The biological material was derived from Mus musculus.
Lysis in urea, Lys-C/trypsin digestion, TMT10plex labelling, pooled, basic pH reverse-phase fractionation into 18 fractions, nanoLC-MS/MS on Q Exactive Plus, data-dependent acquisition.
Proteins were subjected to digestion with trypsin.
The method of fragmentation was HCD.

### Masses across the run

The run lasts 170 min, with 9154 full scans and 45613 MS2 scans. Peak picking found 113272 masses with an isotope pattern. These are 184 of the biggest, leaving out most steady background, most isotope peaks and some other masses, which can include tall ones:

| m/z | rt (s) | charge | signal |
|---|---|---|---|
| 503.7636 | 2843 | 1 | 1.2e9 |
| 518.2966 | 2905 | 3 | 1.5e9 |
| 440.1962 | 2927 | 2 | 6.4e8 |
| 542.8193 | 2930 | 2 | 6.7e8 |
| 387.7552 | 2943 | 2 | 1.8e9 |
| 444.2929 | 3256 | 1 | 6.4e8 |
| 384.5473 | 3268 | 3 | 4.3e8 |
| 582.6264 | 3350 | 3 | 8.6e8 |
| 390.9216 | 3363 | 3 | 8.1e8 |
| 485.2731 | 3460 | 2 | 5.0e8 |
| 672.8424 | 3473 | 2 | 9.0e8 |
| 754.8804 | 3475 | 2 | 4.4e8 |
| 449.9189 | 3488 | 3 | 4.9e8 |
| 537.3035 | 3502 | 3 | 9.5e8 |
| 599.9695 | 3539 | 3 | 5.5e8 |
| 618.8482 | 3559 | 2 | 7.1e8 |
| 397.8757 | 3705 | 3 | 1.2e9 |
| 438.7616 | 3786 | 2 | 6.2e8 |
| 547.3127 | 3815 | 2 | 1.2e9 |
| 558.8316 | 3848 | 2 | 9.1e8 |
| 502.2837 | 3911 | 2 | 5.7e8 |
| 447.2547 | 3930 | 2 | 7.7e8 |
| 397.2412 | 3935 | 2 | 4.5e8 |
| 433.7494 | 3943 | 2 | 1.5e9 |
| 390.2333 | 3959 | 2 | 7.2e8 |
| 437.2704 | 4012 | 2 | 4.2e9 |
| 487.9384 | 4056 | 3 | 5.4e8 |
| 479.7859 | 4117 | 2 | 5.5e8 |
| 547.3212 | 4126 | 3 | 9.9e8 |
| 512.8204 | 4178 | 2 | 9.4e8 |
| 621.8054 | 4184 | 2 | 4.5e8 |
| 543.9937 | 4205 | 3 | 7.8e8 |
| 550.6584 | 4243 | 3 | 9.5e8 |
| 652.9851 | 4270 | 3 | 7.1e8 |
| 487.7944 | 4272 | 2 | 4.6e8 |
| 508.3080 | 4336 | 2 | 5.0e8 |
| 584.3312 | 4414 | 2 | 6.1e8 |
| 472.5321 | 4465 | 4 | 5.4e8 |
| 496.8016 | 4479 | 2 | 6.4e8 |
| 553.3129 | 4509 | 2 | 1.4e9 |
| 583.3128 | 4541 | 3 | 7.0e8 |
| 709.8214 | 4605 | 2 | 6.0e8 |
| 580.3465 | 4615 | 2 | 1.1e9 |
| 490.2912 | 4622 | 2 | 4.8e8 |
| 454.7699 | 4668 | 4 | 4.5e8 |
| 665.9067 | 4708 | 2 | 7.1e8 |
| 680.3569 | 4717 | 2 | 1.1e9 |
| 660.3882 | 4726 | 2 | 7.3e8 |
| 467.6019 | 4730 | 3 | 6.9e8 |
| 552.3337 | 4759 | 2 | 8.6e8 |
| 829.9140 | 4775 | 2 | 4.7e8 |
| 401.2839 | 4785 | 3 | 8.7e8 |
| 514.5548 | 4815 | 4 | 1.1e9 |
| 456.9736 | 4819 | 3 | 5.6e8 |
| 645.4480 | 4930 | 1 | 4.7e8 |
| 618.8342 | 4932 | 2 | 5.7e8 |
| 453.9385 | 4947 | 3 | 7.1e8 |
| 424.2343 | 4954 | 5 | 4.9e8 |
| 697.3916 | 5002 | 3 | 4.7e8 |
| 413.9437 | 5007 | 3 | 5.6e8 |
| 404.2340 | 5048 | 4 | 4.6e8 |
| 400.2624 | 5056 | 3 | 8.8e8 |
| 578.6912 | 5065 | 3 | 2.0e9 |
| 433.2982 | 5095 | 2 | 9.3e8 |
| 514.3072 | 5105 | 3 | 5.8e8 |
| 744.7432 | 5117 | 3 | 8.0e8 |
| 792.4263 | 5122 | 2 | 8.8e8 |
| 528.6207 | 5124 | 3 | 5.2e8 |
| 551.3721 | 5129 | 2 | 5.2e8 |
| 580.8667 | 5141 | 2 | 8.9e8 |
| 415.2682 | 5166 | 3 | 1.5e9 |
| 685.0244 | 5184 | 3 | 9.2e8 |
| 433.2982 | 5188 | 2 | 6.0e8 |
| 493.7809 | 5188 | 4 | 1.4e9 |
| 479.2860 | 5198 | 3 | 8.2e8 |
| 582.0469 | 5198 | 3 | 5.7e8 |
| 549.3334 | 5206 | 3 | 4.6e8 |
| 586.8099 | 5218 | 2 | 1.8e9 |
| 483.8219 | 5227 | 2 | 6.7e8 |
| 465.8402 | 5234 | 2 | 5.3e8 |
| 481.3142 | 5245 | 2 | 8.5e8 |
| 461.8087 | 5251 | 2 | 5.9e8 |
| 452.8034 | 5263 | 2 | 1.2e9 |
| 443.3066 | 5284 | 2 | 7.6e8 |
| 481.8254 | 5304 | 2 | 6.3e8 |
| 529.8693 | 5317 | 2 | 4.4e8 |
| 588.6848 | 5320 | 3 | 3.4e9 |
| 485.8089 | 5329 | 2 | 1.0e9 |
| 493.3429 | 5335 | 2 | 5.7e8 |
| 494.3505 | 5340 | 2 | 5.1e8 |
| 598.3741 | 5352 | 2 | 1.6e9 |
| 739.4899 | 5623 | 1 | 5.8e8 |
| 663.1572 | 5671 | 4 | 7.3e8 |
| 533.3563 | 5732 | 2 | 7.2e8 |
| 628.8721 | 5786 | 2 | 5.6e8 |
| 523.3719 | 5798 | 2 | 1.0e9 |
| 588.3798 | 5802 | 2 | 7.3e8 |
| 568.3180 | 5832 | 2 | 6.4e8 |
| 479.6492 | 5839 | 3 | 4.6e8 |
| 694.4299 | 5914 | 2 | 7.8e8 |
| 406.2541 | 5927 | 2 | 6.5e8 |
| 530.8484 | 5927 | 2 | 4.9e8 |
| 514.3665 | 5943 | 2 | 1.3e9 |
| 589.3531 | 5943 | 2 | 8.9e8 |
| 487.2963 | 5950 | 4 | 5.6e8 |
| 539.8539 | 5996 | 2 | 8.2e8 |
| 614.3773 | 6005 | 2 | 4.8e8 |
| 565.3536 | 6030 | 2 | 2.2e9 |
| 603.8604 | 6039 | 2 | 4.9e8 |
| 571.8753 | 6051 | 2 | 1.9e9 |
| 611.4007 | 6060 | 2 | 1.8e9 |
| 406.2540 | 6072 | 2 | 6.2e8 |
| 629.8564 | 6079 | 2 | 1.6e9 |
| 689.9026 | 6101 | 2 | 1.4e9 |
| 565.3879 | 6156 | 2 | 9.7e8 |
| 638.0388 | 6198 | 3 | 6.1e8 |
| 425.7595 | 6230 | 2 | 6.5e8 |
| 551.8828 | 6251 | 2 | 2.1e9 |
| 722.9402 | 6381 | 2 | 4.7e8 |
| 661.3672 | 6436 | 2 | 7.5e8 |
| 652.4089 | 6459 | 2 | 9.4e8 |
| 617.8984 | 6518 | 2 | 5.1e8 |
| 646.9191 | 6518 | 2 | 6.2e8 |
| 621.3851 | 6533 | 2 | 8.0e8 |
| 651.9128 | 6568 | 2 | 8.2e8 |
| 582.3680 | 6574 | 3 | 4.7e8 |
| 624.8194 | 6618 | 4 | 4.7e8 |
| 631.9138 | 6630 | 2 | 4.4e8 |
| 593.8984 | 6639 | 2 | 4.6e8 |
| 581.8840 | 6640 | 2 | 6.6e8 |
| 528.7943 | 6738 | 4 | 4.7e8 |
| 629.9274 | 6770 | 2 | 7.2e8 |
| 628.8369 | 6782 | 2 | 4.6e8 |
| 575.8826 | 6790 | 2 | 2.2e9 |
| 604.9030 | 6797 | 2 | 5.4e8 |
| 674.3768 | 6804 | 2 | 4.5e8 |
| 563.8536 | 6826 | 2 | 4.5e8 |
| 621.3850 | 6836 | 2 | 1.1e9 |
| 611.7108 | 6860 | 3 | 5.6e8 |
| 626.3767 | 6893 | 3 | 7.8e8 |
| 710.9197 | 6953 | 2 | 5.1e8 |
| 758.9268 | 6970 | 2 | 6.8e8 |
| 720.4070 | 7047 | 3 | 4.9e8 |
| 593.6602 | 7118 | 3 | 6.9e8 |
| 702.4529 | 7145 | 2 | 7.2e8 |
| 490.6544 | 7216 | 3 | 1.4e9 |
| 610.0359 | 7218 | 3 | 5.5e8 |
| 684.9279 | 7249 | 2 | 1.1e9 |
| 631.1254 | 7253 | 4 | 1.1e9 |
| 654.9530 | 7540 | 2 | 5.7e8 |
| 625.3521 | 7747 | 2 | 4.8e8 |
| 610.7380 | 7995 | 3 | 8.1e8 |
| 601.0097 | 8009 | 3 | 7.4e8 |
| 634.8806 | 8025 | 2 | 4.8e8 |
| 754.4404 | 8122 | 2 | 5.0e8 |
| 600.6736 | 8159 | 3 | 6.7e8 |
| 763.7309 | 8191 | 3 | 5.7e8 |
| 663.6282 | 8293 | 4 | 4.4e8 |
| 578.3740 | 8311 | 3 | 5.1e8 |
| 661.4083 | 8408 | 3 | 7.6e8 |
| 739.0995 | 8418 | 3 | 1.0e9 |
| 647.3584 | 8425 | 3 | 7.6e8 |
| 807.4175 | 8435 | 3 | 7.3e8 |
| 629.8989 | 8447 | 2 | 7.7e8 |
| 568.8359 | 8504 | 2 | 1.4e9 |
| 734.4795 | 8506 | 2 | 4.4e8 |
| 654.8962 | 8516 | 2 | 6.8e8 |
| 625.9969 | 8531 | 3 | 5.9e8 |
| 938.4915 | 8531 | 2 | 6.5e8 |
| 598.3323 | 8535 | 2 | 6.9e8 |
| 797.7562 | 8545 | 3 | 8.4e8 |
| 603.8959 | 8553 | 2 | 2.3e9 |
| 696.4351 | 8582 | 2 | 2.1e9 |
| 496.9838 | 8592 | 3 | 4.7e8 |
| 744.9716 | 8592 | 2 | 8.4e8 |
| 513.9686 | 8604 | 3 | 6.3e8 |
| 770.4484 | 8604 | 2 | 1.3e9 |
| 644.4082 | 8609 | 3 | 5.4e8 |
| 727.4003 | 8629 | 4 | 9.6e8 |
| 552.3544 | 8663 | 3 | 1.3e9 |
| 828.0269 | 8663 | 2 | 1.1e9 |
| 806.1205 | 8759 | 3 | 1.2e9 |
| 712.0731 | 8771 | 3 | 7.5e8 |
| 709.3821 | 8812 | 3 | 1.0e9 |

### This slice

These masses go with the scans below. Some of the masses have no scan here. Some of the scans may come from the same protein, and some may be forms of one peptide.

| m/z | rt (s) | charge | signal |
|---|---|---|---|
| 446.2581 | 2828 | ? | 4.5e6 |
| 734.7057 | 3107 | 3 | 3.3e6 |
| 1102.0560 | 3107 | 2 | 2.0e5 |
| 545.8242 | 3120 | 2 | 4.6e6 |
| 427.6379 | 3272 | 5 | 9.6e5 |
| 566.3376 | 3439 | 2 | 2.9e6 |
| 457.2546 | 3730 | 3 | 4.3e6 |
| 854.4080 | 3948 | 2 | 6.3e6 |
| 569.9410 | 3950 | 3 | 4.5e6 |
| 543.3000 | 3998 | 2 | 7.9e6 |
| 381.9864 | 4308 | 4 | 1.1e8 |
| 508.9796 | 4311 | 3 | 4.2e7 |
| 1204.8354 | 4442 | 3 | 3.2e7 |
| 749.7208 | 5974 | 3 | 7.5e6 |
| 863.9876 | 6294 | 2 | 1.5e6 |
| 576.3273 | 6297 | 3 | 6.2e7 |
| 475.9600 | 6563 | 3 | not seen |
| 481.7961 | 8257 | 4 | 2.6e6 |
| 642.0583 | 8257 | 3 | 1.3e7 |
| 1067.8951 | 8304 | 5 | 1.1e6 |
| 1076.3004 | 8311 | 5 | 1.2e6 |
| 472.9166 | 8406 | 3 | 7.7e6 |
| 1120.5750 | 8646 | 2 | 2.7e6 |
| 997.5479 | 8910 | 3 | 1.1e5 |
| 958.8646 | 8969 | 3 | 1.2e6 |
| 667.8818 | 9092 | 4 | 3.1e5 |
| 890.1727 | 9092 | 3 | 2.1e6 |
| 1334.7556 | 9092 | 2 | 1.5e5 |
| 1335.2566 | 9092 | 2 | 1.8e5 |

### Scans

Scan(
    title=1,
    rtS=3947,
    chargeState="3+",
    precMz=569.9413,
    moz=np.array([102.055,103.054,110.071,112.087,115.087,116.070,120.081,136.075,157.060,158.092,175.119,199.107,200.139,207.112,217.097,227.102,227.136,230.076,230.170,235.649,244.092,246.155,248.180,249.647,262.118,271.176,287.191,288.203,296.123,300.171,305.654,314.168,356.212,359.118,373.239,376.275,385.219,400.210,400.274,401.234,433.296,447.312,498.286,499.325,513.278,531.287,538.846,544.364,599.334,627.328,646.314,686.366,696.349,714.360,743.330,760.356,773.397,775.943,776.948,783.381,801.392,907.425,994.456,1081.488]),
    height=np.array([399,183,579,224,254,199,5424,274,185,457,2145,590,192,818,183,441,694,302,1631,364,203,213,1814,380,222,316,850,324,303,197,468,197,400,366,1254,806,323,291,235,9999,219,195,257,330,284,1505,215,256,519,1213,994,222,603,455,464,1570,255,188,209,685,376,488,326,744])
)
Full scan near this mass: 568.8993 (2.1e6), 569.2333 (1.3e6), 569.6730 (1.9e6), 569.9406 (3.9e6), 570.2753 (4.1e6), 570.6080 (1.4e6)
Proposed sequence: [TMT6plex]-GNPESSFNDENLR
Estimated confidence: 0.99
Could also be: none
Annotated peaks: 401.234 is b2 | 120.081 is F immonium | 175.119 is y1 | 230.170 is intact tag | 760.356 is y6 | 531.287 is y4 | 373.239 is a2 | 627.328 is b4 | 646.314 is y5 | 287.191 is b1 | 1081.488 is y9 | 783.381 is b6-H2O | 696.349 is b5-H2O | 199.107 is int PE-CO | 599.334 is a4 | 907.425 is y7 | 743.330 is y6-NH3 | 158.092 is y1-NH3 | 714.360 is b5 | 227.102 is int PE | 102.055 is E immonium | 801.392 is b6 | 359.118 is int NDE | 994.456 is y8 | 288.203 is y2 | 385.219 is y3-NH3 | 271.176 is y2-NH3 | 230.076 is int ND | 513.278 is y4-H2O | 498.286 is b3 | 773.397 is a6 | 112.087 is R-NH3 immonium | 262.118 is int FN | 686.366 is a5 | 244.092 is int EN

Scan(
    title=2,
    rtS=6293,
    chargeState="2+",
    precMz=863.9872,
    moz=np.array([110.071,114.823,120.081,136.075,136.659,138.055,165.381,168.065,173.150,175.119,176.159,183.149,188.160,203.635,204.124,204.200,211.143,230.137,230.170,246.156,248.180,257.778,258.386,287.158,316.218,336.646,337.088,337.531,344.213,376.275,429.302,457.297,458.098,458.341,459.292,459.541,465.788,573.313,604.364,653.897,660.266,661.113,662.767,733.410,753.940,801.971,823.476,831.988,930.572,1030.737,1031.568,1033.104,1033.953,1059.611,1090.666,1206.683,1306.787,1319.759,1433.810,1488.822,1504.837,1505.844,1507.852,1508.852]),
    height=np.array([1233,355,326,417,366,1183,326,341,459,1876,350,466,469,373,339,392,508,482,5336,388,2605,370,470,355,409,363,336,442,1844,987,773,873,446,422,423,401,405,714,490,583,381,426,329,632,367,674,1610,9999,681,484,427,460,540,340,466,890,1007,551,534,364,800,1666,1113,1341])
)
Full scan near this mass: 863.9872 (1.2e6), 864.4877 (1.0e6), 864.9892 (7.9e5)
Proposed sequence: [TMT6plex]-NIFEK[TMT6plex]PFM[Oxidation]AR
Estimated confidence: 0.90
Could also be: none
Annotated peaks: 831.988 is p-CH4SO^2 | 230.170 is intact tag | 175.119 is y1 | 344.213 is b1 | 1206.683 is y8-CH4SO | 457.297 is b2 | 429.302 is a2 | 573.313 is y5-CH4SO | 930.572 is y6-CH4SO | 733.410 is b4 | 1319.759 is y9-CH4SO | 604.364 is b3 | 1090.666 is b5 | 316.218 is a1 | 246.156 is y2 | 1059.611 is y7-CH4SO | 120.081 is F immonium

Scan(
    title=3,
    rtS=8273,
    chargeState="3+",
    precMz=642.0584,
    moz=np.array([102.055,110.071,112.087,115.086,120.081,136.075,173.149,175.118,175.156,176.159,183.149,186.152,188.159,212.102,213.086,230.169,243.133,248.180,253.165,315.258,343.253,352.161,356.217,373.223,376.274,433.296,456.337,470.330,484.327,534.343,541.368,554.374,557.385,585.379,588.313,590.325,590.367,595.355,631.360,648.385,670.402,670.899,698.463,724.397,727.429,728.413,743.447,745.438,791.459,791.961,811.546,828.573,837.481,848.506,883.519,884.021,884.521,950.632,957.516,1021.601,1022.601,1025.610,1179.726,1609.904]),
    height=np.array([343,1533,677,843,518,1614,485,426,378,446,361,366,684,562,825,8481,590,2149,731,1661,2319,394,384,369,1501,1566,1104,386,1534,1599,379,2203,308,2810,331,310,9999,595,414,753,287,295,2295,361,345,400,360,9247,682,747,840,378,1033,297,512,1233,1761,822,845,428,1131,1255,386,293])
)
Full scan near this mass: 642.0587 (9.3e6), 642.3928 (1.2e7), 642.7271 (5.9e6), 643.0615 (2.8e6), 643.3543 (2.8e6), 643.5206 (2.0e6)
Proposed sequence: [TMT6plex]-ILELLRPDPNTGK[TMT6plex]
Estimated confidence: 0.99
Could also be: none
Annotated peaks: 590.367 is b8^2 | 745.438 is y5 | 230.169 is intact tag | 585.379 is b3 | 343.253 is b1 | 698.463 is b4 | 315.258 is a1 | 534.343 is y3 | 433.296 is y2 | 484.327 is b6^2 | 376.274 is y1 | 456.337 is b2 | 957.516 is y7 | 811.546 is b5 | 213.086 is int PD | 648.385 is y4 | 791.961 is y12^2 isotope | 791.459 is y12^2 | 112.087 is R-NH3 immonium | 243.133 is int LE | 212.102 is int PN | 631.360 is y4-NH3 | 728.413 is y5-NH3 | 1179.726 is b8 | 356.217 is int LEL | 373.223 is y5^2 | 727.429 is y5-H2O | 102.055 is E immonium | 557.385 is a3 | 670.899 is y10^2 isotope | 670.402 is y10^2

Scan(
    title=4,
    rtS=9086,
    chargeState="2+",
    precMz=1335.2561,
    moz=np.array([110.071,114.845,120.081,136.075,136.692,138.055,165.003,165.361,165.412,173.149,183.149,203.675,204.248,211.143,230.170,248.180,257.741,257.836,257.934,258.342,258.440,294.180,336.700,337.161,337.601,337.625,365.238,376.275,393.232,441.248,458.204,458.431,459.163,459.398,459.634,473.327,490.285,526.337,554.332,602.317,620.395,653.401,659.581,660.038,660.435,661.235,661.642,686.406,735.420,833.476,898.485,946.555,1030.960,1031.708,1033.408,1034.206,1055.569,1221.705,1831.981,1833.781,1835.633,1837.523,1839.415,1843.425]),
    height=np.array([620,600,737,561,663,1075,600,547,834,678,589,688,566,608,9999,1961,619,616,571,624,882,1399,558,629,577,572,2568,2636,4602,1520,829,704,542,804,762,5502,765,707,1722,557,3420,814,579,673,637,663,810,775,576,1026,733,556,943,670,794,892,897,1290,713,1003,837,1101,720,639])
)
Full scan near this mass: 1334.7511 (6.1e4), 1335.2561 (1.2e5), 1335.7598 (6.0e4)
Proposed sequence: [TMT6plex]-YPPVFLVSSLDPLLYDFPK[TMT6plex] picked at isotope +1
Estimated confidence: 0.99
Could also be: none
Annotated peaks: 230.170 is intact tag | 473.327 is y2 | 393.232 is b1 | 620.395 is y3 | 376.275 is y1 | 365.238 is a1 | 554.332 is int PPVFL | 441.248 is int PPVF | 294.180 is int PPV | 1221.705 is y8 | 833.476 is b5 | 653.401 is int PPVFLV | 686.406 is b4 | 490.285 is b2 | 120.081 is F immonium | 898.485 is y5 | 735.420 is y4 | 136.075 is Y immonium | 602.317 is int PLLYD | 946.555 is b6

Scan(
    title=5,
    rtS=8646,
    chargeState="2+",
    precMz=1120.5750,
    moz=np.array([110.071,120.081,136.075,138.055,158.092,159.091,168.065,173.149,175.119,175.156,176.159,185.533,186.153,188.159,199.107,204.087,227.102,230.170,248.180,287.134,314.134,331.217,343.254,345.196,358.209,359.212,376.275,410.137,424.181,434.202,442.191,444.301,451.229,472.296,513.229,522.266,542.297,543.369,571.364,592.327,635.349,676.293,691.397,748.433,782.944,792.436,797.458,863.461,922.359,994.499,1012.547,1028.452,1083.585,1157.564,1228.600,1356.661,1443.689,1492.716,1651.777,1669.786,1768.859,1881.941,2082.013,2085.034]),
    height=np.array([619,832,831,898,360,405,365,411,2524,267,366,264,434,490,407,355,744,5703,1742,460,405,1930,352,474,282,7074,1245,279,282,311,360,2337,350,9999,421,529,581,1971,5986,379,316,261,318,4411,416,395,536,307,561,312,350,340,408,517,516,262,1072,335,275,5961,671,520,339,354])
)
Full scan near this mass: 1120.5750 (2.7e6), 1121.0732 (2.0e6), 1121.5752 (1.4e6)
Proposed sequence: [TMT6plex]-ELVPESQAYMDLLAFER
Estimated confidence: 0.99
Could also be: none
Annotated peaks: 472.296 is b2 | 359.212 is b1 | 571.364 is b3 | 1669.786 is y14 | 230.170 is intact tag | 748.433 is y6 | 175.119 is y1 | 444.301 is a2 | 543.369 is a3 | 331.217 is a1 | 1443.689 is y12 | 120.081 is F immonium | 136.075 is Y immonium | 227.102 is int PE | 1768.859 is y15 | 797.458 is b5 | 522.266 is y4 | 1881.941 is y16 | 1157.564 is y9 | 1228.600 is y10 | 287.134 is y2-NH3 | 513.229 is int PESQA | 1083.585 is b8 | 199.107 is int PE-CO | 314.134 is int PES | 158.092 is y1-NH3 | 442.191 is int PESQ | 451.229 is y3 | 1012.547 is b7 | 1492.716 is b11 | 635.349 is y5 | 994.499 is y8 | 434.202 is y3-NH3 | 863.461 is y7 | 410.137 is int YMD | 1651.777 is y14-H2O | 1356.661 is y11 | 676.293 is int PESQAY

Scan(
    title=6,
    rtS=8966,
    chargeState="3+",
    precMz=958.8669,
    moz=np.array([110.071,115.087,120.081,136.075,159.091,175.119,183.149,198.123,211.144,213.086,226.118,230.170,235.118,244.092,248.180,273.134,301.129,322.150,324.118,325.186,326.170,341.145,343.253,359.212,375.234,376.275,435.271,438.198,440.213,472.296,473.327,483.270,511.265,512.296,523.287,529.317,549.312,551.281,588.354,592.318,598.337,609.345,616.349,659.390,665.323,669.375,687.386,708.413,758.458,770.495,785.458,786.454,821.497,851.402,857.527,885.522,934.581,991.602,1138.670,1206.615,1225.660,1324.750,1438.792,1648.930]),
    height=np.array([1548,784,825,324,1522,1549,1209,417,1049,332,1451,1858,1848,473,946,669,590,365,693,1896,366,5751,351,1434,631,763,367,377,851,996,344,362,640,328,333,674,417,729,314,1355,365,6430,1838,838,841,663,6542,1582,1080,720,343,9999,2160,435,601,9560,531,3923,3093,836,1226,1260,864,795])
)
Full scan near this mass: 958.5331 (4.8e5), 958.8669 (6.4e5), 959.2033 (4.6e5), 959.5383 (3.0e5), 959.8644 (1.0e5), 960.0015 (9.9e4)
Proposed sequence: [TMT6plex]-ELGSAVVPQDPLNWFGILVPHSLR picked at isotope +1
Estimated confidence: 0.99
Could also be: none
Annotated peaks: 786.454 is b6 | 885.522 is b7 | 687.386 is b5 | 609.345 is y5 | 341.145 is int PQD | 991.602 is y9 | 1138.670 is y10 | 821.497 is y7 | 325.186 is int VPQ | 230.170 is intact tag | 235.118 is int PH | 616.349 is b4 | 708.413 is y6 | 175.119 is y1 | 110.071 is H immonium | 159.091 is W immonium | 226.118 is int PQ | 359.212 is b1 | 592.318 is y5-NH3 | 1324.750 is y11 | 1225.660 is b10 | 183.149 is int PL-CO | 758.458 is a6 | 211.144 is int PL | 472.296 is b2 | 1438.792 is y12 | 440.213 is int VPQD | 665.323 is int PQDPLN | 659.390 is a5 | 120.081 is F immonium | 1648.930 is y14 | 551.281 is int PQDPL | 529.317 is b3 | 273.134 is int NW-CO | 669.375 is b5-H2O | 511.265 is int PLNW | 375.234 is y3 | 857.527 is a7 | 301.129 is int NW | 934.581 is y8 | 244.092 is int QD | 198.123 is int PQ-CO | 438.198 is int PQDP | 326.170 is int DPL | 322.150 is int PHS | 598.337 is b4-H2O | 213.086 is int DP | 512.296 is y4 | 588.354 is a4

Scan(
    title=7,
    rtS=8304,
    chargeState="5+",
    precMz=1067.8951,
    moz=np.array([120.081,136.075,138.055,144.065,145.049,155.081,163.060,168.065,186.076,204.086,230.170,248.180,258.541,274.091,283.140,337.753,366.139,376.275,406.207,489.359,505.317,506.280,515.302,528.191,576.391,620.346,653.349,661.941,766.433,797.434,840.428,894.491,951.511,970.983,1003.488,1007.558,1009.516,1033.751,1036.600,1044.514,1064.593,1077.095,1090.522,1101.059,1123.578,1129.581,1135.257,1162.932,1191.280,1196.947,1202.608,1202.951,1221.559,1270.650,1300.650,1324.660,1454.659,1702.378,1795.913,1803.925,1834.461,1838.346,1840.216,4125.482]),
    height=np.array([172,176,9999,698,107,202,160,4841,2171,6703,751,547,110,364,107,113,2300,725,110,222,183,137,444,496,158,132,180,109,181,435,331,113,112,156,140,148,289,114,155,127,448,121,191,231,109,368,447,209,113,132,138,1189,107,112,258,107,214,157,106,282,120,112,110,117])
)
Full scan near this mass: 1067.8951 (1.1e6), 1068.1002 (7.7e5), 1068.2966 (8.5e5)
Proposed sequence: [TMT6plex]-FEFIQDESGGDK[TMT6plex]EFLGNLDNNSLK[TMT6plex], glycosylated (about 1931 Da of glycan, composition uncertain), taking the precursor as the M+1 isotope peak
Estimated confidence: 0.90
Could also be: none
Annotated peaks: 138.055 is oxonium HexNAc fragment | 204.086 is oxonium HexNAc | 168.065 is oxonium HexNAc-2H2O | 366.139 is oxonium HexHexNAc | 186.076 is oxonium HexNAc-H2O | 1202.951 is Y1^3 | 230.170 is intact tag | 376.275 is y1 | 144.065 is oxonium HexNAc fragment | 528.191 is oxonium Hex2HexNAc | 1135.257 is Y0^3 | 1009.516 is b6 | 1803.925 is Y1^2 | 1300.650 is b19^2 | 1101.059 is b15^2 | 489.359 is y2 | 1454.659 is b11 | 766.433 is b4 | 653.349 is b3 | 120.081 is F immonium | 576.391 is y3 | 1702.378 is Y0^2 | 970.983 is b13^2 | 506.280 is b2 | 1044.514 is b14^2 | 894.491 is b5 | 1270.650 is Y2^3 | 1324.660 is Y3^3

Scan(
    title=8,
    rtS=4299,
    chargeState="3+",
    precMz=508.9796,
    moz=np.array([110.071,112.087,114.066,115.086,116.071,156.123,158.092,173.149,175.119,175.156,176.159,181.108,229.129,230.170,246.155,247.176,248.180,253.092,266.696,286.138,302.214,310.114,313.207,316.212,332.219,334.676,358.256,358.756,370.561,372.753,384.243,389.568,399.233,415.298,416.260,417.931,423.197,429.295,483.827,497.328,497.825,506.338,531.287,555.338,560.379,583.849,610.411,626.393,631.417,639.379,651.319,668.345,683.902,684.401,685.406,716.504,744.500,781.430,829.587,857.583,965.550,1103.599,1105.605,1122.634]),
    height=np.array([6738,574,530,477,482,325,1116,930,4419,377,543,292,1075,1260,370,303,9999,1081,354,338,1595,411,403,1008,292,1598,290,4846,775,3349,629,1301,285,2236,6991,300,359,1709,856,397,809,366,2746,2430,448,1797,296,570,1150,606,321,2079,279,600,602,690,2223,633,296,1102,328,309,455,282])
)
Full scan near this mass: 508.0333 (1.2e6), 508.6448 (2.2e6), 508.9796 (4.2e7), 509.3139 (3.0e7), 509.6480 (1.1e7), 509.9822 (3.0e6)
Proposed sequence: [TMT6plex]-QYRMLK[TMT6plex]AR picked at isotope +1
Estimated confidence: 0.98
Could also be: none
Annotated peaks: 358.756 is y4^2 | 175.119 is y1 | 583.849 is y7^2 | 302.214 is y3^2 | 230.170 is intact tag | 158.092 is y1-NH3 | 229.129 is y2-NH3 | 716.504 is y4 | 112.087 is R-NH3 immonium | 246.155 is y2

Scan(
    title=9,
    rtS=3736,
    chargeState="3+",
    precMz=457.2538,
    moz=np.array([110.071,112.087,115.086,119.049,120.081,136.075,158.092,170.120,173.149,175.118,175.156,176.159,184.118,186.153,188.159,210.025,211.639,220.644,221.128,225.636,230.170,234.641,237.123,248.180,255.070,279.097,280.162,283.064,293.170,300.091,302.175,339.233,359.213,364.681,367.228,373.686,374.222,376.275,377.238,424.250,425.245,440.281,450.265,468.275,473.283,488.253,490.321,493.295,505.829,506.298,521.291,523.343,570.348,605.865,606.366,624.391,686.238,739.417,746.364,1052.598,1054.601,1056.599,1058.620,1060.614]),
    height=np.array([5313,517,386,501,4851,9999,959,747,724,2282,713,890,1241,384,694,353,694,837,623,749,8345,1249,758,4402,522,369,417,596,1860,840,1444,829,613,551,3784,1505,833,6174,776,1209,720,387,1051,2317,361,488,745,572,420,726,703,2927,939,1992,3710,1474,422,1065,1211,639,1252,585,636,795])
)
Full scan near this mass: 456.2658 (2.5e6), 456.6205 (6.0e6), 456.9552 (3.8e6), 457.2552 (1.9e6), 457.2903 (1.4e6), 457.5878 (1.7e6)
Proposed sequence: [TMT6plex]-HTYDTFK[TMT6plex]
Estimated confidence: 0.99
Could also be: none
Annotated peaks: 136.075 is Y immonium | 230.170 is intact tag | 376.275 is y1 | 110.071 is H immonium | 120.081 is F immonium | 367.228 is b1 | 523.343 is y2 | 468.275 is b2 | 373.686 is b4^2 | 624.391 is y3 | 234.641 is b2^2 | 184.118 is b1^2 | 746.364 is b4 | 739.417 is y4 | 450.265 is b2-H2O | 339.233 is a1 | 225.636 is b2-H2O^2 | 364.681 is b4-H2O^2 | 440.281 is a2 | 279.097 is int YD

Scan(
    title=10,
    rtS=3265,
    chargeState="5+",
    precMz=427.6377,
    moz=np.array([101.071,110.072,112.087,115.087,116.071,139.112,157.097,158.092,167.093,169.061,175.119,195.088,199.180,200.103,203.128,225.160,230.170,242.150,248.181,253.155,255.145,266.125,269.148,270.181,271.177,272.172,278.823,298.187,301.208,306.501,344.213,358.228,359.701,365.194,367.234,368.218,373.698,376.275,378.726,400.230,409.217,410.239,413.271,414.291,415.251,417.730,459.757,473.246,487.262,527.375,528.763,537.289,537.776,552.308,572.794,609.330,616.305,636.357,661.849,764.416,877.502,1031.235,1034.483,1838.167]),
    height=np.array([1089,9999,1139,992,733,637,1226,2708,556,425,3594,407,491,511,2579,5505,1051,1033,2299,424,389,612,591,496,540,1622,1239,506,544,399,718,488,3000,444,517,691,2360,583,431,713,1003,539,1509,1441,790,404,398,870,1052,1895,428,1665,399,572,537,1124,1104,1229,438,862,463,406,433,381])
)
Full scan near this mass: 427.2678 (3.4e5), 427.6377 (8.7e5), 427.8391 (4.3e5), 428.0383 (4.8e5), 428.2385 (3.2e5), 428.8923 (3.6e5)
Proposed sequence: [TMT6plex]-NAHGHAQAGALLQVHQPR
Estimated confidence: 0.99
Could also be: none
Annotated peaks: 110.072 is H immonium | 175.119 is y1 | 158.092 is y1-NH3 | 373.698 is b5^2 | 537.289 is y4 | 272.172 is y2 | 636.357 is y5 | 112.087 is R-NH3 immonium | 609.330 is b4 | 101.071 is Q immonium | 230.170 is intact tag | 242.150 is int LQ | 409.217 is b6^2 | 473.246 is b7^2 | 764.416 is y6 | 415.251 is b2 | 344.213 is b1 | 400.230 is y3 | 266.125 is int HQ | 269.148 is y4^2 | 552.308 is b3 | 167.093 is int HG-CO | 572.794 is b10^2 | 200.103 is int AQ | 877.502 is y7 | 365.194 is int QVH | 528.763 is b9-NH3^2 | 195.088 is int HG | 255.145 is y2-NH3

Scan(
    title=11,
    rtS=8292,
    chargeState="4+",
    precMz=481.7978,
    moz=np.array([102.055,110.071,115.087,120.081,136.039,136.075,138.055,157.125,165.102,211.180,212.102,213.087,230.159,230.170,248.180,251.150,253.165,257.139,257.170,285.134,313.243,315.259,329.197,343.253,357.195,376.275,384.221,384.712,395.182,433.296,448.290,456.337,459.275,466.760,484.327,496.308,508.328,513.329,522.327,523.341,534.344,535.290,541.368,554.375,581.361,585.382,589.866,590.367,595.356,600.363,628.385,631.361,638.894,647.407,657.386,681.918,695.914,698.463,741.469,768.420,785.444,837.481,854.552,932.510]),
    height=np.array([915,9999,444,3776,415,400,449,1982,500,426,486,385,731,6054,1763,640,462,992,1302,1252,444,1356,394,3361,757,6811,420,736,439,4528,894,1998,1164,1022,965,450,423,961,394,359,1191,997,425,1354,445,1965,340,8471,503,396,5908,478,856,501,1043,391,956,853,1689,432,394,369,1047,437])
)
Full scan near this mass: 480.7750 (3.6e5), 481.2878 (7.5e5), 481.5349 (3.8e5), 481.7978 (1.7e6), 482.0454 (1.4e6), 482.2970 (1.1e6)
Same neutral mass as scan 3, in a different charge state and at about the same time. Shared peaks include scan 3's b2, b3, b4, b6^2, b8^2, y1, y2 and y3.
Proposed sequence: [TMT6plex]-ILELLRPDPNTGK[TMT6plex]
Estimated confidence: 0.90
Could also be: none
Annotated peaks: 590.367 is b8^2 | 376.275 is y1 | 230.170 is intact tag | 433.296 is y2 | 343.253 is b1 | 456.337 is b2 | 585.382 is b3 | 315.259 is a1 | 534.344 is y3 | 484.327 is b6^2 | 695.914 is b10^2 | 102.055 is E immonium | 638.894 is b9^2 | 698.463 is b4 | 631.361 is y4-NH3 | 581.361 is b8-H2O^2

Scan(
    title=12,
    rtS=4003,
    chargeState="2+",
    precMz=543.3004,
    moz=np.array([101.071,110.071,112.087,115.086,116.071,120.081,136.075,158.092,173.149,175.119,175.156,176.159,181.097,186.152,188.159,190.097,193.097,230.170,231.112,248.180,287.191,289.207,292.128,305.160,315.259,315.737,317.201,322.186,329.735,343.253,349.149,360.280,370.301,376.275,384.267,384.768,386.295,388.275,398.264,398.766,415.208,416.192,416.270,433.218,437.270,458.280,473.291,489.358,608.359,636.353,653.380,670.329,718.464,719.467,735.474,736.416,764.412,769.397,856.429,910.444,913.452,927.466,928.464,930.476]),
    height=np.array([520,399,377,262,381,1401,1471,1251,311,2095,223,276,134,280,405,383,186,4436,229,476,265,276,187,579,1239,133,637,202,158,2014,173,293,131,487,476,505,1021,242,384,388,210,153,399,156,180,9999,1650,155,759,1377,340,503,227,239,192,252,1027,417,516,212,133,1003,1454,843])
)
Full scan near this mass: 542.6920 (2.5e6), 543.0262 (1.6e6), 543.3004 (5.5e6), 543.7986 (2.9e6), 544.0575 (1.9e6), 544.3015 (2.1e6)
Proposed sequence: [TMT6plex]-SVGYQFR
Estimated confidence: 0.99
Could also be: none
Annotated peaks: 230.170 is intact tag | 175.119 is y1 | 473.291 is b3 | 136.075 is Y immonium | 120.081 is F immonium | 636.353 is b4 | 158.092 is y1-NH3 | 764.412 is b5 | 608.359 is a4 | 317.201 is b1 | 305.160 is y2-NH3 | 101.071 is Q immonium | 670.329 is y5 | 769.397 is y6 | 416.270 is b2 | 112.087 is R-NH3 immonium | 289.207 is a1 | 736.416 is a5 | 388.275 is a2 | 322.186 is y2 | 349.149 is int GYQ | 433.218 is y3-NH3

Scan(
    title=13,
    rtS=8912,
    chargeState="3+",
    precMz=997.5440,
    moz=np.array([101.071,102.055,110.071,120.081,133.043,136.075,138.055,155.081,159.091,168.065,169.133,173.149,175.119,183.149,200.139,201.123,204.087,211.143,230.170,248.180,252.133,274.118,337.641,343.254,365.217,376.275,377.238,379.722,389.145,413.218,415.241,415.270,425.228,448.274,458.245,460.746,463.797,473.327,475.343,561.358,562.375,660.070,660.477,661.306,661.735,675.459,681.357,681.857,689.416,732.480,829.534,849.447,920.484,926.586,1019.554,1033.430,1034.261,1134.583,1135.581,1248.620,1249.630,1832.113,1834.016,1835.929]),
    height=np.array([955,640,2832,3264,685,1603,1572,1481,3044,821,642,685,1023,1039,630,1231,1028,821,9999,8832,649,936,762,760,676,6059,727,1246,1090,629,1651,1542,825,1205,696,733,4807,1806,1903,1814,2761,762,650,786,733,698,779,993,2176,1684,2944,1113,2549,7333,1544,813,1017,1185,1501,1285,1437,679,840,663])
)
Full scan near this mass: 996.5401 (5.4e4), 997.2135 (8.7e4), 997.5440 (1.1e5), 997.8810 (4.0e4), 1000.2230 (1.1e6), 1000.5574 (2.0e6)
Proposed sequence: [TMT6plex]-FALQC[Carbamidomethyl]AVDNISLSWDLPPGLSVK[TMT6plex] picked at isotope +2
Estimated confidence: 0.99
Could also be: none
Annotated peaks: 230.170 is intact tag | 926.586 is y7 | 376.275 is y1 | 463.797 is y7^2 | 120.081 is F immonium | 159.091 is W immonium | 829.534 is y6 | 562.375 is y3 | 920.484 is b6 | 689.416 is b4 | 475.343 is y2 | 561.358 is b3 | 732.480 is y5 | 1019.554 is b7 | 415.270 is y6^2 | 1135.581 is b8 isotope | 155.081 is int PG | 1249.630 is b9 isotope | 1248.620 is b9 | 201.123 is int IS | 448.274 is b2 | 1134.583 is b8 | 849.447 is b5 | 389.145 is int SWD | 183.149 is int LP-CO | 101.071 is Q immonium | 274.118 is int SW | 211.143 is int LP | 377.238 is b1 | 675.459 is y4 | 133.043 is C(cam) immonium | 365.217 is int LPPG | 252.133 is int PPG

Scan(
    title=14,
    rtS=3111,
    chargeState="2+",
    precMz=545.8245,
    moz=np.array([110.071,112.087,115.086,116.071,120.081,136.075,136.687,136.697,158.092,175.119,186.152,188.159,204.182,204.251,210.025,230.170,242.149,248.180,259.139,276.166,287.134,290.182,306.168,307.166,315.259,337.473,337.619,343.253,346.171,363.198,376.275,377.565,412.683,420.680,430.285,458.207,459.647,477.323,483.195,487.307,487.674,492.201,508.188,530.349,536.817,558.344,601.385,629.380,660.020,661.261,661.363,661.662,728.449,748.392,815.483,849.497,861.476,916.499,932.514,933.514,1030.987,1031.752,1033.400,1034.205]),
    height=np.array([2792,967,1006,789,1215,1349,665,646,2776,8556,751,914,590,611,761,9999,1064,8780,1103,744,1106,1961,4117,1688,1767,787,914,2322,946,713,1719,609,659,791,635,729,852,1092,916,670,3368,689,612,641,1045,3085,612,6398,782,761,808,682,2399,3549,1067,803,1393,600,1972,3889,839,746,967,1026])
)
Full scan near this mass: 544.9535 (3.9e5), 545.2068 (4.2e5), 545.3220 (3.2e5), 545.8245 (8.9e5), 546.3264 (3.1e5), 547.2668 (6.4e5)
Proposed sequence: [TMT6plex]-LSGAAVSTR
Estimated confidence: 0.99
Could also be: none
Annotated peaks: 230.170 is intact tag | 175.119 is y1 | 629.380 is b5 | 748.392 is y8 | 558.344 is b4 | 158.092 is y1-NH3 | 728.449 is b6 | 343.253 is b1 | 315.259 is a1 | 287.134 is int SGAA | 259.139 is y2-NH3 | 815.483 is b7 | 242.149 is int AAV | 536.817 is p-H2O^2 | 112.087 is R-NH3 immonium | 346.171 is y3-NH3 | 661.363 is y7 | 276.166 is y2 | 363.198 is y3 | 487.307 is b3 | 530.349 is a4 | 430.285 is b2 | 601.385 is a5

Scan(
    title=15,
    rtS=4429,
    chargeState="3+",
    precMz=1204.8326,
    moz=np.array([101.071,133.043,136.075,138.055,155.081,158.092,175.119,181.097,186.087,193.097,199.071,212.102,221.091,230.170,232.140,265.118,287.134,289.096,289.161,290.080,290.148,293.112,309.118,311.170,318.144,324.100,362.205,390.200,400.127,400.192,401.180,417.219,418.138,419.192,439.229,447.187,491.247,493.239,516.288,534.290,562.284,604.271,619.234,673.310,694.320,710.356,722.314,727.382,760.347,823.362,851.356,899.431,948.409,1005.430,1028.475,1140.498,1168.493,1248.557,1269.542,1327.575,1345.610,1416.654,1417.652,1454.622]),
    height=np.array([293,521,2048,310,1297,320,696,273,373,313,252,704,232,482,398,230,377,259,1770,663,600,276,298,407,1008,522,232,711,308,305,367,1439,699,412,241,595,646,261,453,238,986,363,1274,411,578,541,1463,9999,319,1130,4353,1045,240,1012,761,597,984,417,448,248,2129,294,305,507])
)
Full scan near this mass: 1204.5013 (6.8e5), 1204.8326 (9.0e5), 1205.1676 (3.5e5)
Proposed sequence: not identified

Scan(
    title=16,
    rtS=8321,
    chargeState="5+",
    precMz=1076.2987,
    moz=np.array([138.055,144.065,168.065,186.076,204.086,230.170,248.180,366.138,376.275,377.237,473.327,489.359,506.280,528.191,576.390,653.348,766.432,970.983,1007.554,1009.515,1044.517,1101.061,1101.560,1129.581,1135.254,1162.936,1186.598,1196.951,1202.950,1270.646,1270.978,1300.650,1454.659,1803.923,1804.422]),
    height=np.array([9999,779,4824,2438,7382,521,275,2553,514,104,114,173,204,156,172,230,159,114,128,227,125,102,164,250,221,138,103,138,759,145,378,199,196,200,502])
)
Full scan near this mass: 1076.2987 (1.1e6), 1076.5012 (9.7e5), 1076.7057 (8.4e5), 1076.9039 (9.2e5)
Proposed sequence: [TMT6plex]-FEFIQDESGGDK[TMT6plex]EFLGNLDNNSLK[TMT6plex] plus an N-glycan near 1972 Da; its composition is open, taking the precursor as the M+2 isotope peak
Estimated confidence: 0.90
Could also be: none
Annotated peaks: 138.055 is oxonium HexNAc fragment | 204.086 is oxonium HexNAc | 168.065 is oxonium HexNAc-2H2O | 366.138 is oxonium HexHexNAc | 186.076 is oxonium HexNAc-H2O | 144.065 is oxonium HexNAc fragment | 1202.950 is Y1^3 | 230.170 is intact tag | 376.275 is y1 | 1804.422 is Y1^2 isotope | 1270.978 is Y2^3 isotope | 1129.581 is b16^2 | 653.348 is b3 | 1009.515 is b6 | 1135.254 is Y0^3 | 506.280 is b2 | 1803.923 is Y1^2 | 1300.650 is b19^2 | 1454.659 is b11 | 489.359 is y2 | 576.390 is y3 | 1101.560 is b15^2 isotope | 766.432 is b4 | 528.191 is oxonium Hex2HexNAc | 1270.646 is Y2^3 | 1044.517 is b14^2 | 970.983 is b13^2 | 377.237 is b1 | 1186.598 is b17^2 | 1101.061 is b15^2

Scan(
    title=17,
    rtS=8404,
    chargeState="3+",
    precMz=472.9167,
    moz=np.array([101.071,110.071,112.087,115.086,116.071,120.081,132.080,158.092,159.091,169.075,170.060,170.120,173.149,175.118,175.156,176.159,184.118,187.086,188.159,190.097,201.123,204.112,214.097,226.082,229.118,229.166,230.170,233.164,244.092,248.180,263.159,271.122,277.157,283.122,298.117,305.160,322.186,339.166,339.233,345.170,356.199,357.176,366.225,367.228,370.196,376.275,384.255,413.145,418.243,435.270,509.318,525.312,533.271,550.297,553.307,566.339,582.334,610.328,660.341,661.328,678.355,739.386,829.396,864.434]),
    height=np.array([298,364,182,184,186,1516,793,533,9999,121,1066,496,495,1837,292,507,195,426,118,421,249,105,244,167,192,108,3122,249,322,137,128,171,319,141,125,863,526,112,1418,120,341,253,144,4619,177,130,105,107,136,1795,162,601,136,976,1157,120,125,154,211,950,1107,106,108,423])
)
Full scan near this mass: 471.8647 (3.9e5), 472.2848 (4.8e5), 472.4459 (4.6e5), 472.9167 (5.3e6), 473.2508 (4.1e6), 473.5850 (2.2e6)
Proposed sequence: [TMT6plex]-HWWQDLFR
Estimated confidence: 0.99
Could also be: none
Annotated peaks: 159.091 is W immonium | 367.228 is b1 | 230.170 is intact tag | 175.118 is y1 | 435.270 is y3 | 120.081 is F immonium | 339.233 is a1 | 553.307 is b2 | 678.355 is y5 | 550.297 is y4 | 661.328 is y5-NH3 | 305.160 is y2-NH3 | 525.312 is a2 | 158.092 is y1-NH3 | 322.186 is y2 | 864.434 is y6 | 110.071 is H immonium | 244.092 is int QD | 277.157 is b2^2 | 101.071 is Q immonium | 357.176 is int QDL | 201.123 is int DL-CO | 660.341 is y5-H2O | 184.118 is b1^2 | 229.118 is int DL | 112.087 is R-NH3 immonium | 370.196 is b3^2 | 418.243 is y3-NH3 | 533.271 is y4-NH3 | 739.386 is b3

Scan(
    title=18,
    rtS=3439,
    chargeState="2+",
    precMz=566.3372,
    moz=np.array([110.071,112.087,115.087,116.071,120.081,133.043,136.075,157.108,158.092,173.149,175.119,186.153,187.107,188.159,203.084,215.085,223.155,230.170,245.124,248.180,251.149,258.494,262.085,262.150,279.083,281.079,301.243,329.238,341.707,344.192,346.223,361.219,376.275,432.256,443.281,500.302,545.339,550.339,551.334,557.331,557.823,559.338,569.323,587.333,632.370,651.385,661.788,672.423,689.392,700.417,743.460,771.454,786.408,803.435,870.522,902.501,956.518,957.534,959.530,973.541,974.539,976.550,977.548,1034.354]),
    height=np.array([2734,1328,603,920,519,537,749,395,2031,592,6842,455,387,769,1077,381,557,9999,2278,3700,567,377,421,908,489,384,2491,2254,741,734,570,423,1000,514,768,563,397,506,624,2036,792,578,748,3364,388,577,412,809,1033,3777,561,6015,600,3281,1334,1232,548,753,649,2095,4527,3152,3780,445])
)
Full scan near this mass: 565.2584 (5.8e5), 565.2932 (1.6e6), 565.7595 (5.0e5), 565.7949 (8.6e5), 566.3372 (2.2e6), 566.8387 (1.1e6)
Proposed sequence: [TMT6plex]-VNGSLAVSR
Estimated confidence: 0.99
Could also be: none
Annotated peaks: 230.170 is intact tag | 175.119 is y1 | 771.454 is b6 | 700.417 is b5 | 587.333 is b4 | 803.435 is y8 | 301.243 is a1 | 245.124 is y2-NH3 | 329.238 is b1 | 557.331 is p-H2O^2 | 158.092 is y1-NH3 | 870.522 is b7 | 112.087 is R-NH3 immonium | 689.392 is y7 | 262.150 is y2 | 672.423 is a5 | 557.823 is p-NH3^2 | 443.281 is b2 | 569.323 is b4-H2O | 344.192 is y3-NH3 | 786.408 is y8-NH3 | 559.338 is a4 | 500.302 is b3 | 743.460 is a6 | 432.256 is y4 | 361.219 is y3 | 545.339 is y5 | 157.108 is y1-H2O | 632.370 is y6 | 187.107 is int VS

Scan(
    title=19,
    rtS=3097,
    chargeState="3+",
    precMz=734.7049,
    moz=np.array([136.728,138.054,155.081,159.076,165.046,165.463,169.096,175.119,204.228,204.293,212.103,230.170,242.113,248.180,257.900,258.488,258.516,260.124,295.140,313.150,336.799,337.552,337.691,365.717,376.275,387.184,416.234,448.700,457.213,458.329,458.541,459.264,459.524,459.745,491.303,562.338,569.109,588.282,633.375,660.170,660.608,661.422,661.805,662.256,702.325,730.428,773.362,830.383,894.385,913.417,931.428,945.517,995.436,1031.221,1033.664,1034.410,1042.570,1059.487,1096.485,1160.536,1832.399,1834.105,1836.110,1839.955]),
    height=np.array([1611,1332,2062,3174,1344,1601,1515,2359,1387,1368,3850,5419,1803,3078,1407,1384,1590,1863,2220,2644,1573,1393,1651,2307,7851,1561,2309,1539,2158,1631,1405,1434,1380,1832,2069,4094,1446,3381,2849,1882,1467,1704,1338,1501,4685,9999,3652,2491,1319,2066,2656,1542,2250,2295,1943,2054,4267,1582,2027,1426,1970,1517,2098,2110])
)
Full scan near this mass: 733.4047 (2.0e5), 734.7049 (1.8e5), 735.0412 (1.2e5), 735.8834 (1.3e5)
Proposed sequence: [TMT6plex]-ADGDNAGTAGTPGGTPAADK[TMT6plex]
Estimated confidence: 0.99
Could also be: none
Annotated peaks: 730.428 is y5 | 376.275 is y1 | 230.170 is intact tag | 702.325 is b5 | 1042.570 is y9 | 562.338 is y3 | 212.103 is int PGG | 773.362 is b6 | 588.282 is b4 | 633.375 is y4 | 931.428 is b8 | 313.150 is int GTPG | 830.383 is b7 | 416.234 is b2 | 365.717 is y5^2 | 491.303 is y2 | 913.417 is b8-H2O | 1059.487 is b10 | 945.517 is y8 | 1160.536 is b11

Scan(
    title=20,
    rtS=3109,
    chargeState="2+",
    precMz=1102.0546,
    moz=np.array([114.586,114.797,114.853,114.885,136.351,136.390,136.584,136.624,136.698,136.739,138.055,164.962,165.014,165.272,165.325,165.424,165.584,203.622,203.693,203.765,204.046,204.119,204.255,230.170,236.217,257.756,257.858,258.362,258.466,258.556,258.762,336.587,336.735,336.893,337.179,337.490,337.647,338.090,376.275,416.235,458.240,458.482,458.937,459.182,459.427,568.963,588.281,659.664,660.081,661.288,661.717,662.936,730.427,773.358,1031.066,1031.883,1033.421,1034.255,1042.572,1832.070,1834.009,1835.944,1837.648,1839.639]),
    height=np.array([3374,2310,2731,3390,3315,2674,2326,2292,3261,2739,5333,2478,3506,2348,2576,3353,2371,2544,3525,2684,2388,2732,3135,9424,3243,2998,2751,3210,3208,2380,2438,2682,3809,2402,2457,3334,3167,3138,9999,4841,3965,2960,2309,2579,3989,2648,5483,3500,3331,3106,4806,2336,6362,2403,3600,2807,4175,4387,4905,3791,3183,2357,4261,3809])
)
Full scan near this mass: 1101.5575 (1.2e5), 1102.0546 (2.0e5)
Proposed sequence: [TMT6plex]-ADGDNAGTAGTPGGTPAADK[TMT6plex] picked at isotope +1
Estimated confidence: 0.85
Could also be: none
Annotated peaks: 376.275 is y1 | 230.170 is intact tag | 730.427 is y5 | 588.281 is b4 | 1042.572 is y9 | 416.235 is b2 | 773.358 is b6

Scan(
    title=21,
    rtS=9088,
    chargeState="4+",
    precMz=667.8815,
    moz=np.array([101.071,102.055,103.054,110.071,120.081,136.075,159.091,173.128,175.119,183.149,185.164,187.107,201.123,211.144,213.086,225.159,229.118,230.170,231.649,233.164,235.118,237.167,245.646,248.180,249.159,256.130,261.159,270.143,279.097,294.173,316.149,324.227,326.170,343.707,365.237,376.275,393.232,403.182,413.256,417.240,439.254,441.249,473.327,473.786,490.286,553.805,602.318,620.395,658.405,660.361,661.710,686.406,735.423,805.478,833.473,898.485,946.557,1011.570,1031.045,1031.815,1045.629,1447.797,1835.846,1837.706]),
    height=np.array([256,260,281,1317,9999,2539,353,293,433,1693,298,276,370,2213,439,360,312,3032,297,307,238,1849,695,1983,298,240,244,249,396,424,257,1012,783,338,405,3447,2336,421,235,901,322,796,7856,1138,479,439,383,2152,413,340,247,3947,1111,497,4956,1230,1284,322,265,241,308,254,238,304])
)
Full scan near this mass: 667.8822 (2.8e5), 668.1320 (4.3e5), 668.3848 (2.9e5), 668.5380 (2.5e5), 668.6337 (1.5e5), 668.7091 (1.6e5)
Proposed sequence: [TMT6plex]-YPPVFLVSSLDPLLYDFPK[TMT6plex]
Estimated confidence: 0.99
Could also be: none
Annotated peaks: 120.081 is F immonium | 473.327 is y2 | 833.473 is b5 | 686.406 is b4 | 376.275 is y1 | 230.170 is intact tag | 136.075 is Y immonium | 393.232 is b1 | 211.144 is int PL | 620.395 is y3 | 237.167 is y2^2 | 183.149 is int PL-CO | 946.557 is b6 | 898.485 is y5 | 735.423 is y4 | 324.227 is int PLL | 441.249 is int PPVF | 326.170 is int LDP | 805.478 is a5 | 490.286 is b2 | 213.086 is int DP | 403.182 is int SSLD | 365.237 is a1 | 279.097 is int YD | 602.318 is int PLLYD | 201.123 is int SL | 660.361 is y9-NH3^2 | 439.254 is int LDPL | 1011.570 is y6 | 229.118 is int LD | 1045.629 is b7 | 233.164 is int FL-CO | 173.128 is int SL-CO | 187.107 is int VS | 316.149 is int SLD | 1447.797 is b11 | 261.159 is int FL

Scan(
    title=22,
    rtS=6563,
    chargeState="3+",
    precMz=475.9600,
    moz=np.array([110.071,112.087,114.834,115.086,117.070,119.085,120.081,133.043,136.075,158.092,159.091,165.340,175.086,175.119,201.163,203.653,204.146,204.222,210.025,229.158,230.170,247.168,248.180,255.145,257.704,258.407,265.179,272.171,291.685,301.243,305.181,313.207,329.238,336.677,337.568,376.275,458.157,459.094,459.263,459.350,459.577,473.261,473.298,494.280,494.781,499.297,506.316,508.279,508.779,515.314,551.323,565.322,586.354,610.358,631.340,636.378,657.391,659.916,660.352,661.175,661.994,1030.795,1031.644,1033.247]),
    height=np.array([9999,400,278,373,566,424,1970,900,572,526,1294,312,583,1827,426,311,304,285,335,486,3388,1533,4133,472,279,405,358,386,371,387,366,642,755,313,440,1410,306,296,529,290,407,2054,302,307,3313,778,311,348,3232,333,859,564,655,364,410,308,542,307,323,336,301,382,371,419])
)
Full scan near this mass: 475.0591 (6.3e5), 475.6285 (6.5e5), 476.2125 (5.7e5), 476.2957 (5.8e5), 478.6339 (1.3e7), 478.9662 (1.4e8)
Proposed sequence: [TMT6plex]-VWAALRPNLR picked at isotope +1
Estimated confidence: 0.75
Could also be: none
Annotated peaks: 230.170 is intact tag | 175.119 is y1 | 159.091 is W immonium | 499.297 is y4 | 329.238 is b1 | 586.354 is b3 | 657.391 is b4 | 158.092 is y1-NH3 | 112.087 is R-NH3 immonium | 301.243 is a1 | 515.314 is b2

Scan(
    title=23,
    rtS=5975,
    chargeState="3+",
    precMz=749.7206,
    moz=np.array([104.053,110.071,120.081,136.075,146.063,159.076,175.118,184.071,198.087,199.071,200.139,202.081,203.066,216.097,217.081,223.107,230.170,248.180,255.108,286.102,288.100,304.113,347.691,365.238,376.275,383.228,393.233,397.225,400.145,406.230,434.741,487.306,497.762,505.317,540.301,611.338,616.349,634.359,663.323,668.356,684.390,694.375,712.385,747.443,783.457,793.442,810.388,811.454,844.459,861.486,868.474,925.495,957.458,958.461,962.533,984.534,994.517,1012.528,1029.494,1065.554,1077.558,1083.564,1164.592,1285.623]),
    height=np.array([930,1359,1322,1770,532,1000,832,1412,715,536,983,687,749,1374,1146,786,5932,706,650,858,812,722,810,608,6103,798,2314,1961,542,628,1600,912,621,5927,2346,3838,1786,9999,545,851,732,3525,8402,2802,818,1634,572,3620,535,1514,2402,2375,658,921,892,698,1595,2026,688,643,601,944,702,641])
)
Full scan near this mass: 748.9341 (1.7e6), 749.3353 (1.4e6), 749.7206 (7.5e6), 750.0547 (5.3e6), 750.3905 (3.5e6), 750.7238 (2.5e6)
Proposed sequence: [TMT6plex]-YFATVGGSASDTNIEEK[TMT6plex]
Estimated confidence: 0.99
Could also be: none
Annotated peaks: 634.359 is y3 | 712.385 is b4 | 376.275 is y1 | 230.170 is intact tag | 505.317 is y2 | 611.338 is b3 | 811.454 is b5 | 694.375 is b4-H2O | 747.443 is y4 | 868.474 is b6 | 925.495 is b7 | 540.301 is b2 | 393.233 is b1 | 1012.528 is b8 | 616.349 is y3-H2O | 136.075 is Y immonium | 793.442 is b5-H2O | 994.517 is b8-H2O | 861.486 is y5 | 184.071 is int GGS-H2O | 216.097 is int TN | 120.081 is F immonium | 217.081 is int DT | 159.076 is int SA | 1083.564 is b9 | 487.306 is y2-H2O | 962.533 is y6 | 286.102 is int SDT-H2O | 783.457 is a5 | 203.066 is int SD | 684.390 is a4 | 304.113 is int SDT | 198.087 is int TN-H2O | 1164.592 is y8 | 984.534 is a8 | 202.081 is int GGS | 1065.554 is b9-H2O | 1285.623 is b11 | 365.238 is a1 | 1077.558 is y7 | 199.071 is int DT-H2O | 844.459 is y5-NH3

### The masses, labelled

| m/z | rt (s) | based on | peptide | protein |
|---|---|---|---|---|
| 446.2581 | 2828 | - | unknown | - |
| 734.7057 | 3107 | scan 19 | [TMT6plex]-ADGDNAGTAGTPGGTPAADK[TMT6plex] | Smarcd2 |
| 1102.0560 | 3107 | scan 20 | [TMT6plex]-ADGDNAGTAGTPGGTPAADK[TMT6plex] picked at isotope +1 | Smarcd2 |
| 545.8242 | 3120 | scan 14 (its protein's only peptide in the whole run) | [TMT6plex]-LSGAAVSTR | Khdc4 (rests on one peptide) |
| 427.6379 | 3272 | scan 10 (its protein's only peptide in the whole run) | [TMT6plex]-NAHGHAQAGALLQVHQPR | Obsl1 (rests on one peptide) |
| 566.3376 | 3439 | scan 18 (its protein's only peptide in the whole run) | [TMT6plex]-VNGSLAVSR | Ppm1a (or a close relative) (rests on one peptide) |
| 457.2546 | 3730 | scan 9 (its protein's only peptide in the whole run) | [TMT6plex]-HTYDTFK[TMT6plex] | Ifrd1 (rests on one peptide) |
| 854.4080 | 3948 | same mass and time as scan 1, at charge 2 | [TMT6plex]-GNPESSFNDENLR | Cyp2d22 |
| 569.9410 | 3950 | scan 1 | [TMT6plex]-GNPESSFNDENLR | Cyp2d22 |
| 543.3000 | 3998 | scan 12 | [TMT6plex]-SVGYQFR | Myo5b |
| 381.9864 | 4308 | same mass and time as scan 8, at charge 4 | [TMT6plex]-QYRMLK[TMT6plex]AR picked at isotope +1 | Myo5b |
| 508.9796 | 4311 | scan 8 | [TMT6plex]-QYRMLK[TMT6plex]AR picked at isotope +1 | Myo5b |
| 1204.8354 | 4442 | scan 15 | unknown | - |
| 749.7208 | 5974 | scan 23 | [TMT6plex]-YFATVGGSASDTNIEEK[TMT6plex] | Myo5b |
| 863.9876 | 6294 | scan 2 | [TMT6plex]-NIFEK[TMT6plex]PFM[Oxidation]AR | Mfge8 |
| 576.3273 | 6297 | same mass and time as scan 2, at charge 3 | [TMT6plex]-NIFEK[TMT6plex]PFM[Oxidation]AR | Mfge8 |
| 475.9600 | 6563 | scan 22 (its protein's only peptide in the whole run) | [TMT6plex]-VWAALRPNLR picked at isotope +1 (uncertain) | Nop9, if the peptide is right (rests on one peptide) |
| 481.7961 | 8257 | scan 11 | [TMT6plex]-ILELLRPDPNTGK[TMT6plex] | Sf3b3 |
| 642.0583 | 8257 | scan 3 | [TMT6plex]-ILELLRPDPNTGK[TMT6plex] | Sf3b3 |
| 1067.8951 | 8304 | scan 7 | [TMT6plex]-FEFIQDESGGDK[TMT6plex]EFLGNLDNNSLK[TMT6plex] plus an N-glycan near 1931 Da; its composition is open, taking the precursor as the M+1 isotope peak | Mfge8 |
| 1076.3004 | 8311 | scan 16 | [TMT6plex]-FEFIQDESGGDK[TMT6plex]EFLGNLDNNSLK[TMT6plex] plus an N-glycan near 1972 Da; its composition is open, taking the precursor as the M+2 isotope peak | Mfge8 |
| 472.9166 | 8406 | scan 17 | [TMT6plex]-HWWQDLFR | Arfgef1 (or a close relative) |
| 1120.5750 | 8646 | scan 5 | [TMT6plex]-ELVPESQAYMDLLAFER | Smarcd2 (or a close relative) |
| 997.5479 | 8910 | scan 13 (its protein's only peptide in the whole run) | [TMT6plex]-FALQC[Carbamidomethyl]AVDNISLSWDLPPGLSVK[TMT6plex] picked at isotope +2 | Vwa5a (rests on one peptide) |
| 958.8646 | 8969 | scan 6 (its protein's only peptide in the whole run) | [TMT6plex]-ELGSAVVPQDPLNWFGILVPHSLR picked at isotope +1 | Vma22 (rests on one peptide) |
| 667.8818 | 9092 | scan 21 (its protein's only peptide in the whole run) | [TMT6plex]-YPPVFLVSSLDPLLYDFPK[TMT6plex] | Irgm1 (rests on one peptide) |
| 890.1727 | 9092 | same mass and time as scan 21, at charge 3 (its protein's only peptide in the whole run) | [TMT6plex]-YPPVFLVSSLDPLLYDFPK[TMT6plex] | Irgm1 (rests on one peptide) |
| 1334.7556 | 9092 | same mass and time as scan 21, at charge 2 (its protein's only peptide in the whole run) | [TMT6plex]-YPPVFLVSSLDPLLYDFPK[TMT6plex] | Irgm1 (rests on one peptide) |
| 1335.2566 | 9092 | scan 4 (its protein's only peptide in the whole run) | [TMT6plex]-YPPVFLVSSLDPLLYDFPK[TMT6plex] picked at isotope +1 | Irgm1 (rests on one peptide) |

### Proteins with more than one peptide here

- Scans 2, 7 and 16: 2 peptides of Lactadherin (Mfge8, P21956). These scans cover residues 247-270 and 432-441 of its 463 residues.
- Scans 5, 19 and 20: 2 peptides of SWI/SNF-related matrix-associated actin-dependent regulator of chromatin subfamily D member 2 (Smarcd2, Q99JR8). These scans cover residues 151-167 and 207-226 of its 531 residues. 1 of the peptides could also come from a close relative.
- Scans 8, 12 and 23: 3 peptides of Unconventional myosin-Vb (Myo5b, P21271). These scans cover residues 179-195, 632-638 and 823-830 of its 1818 residues.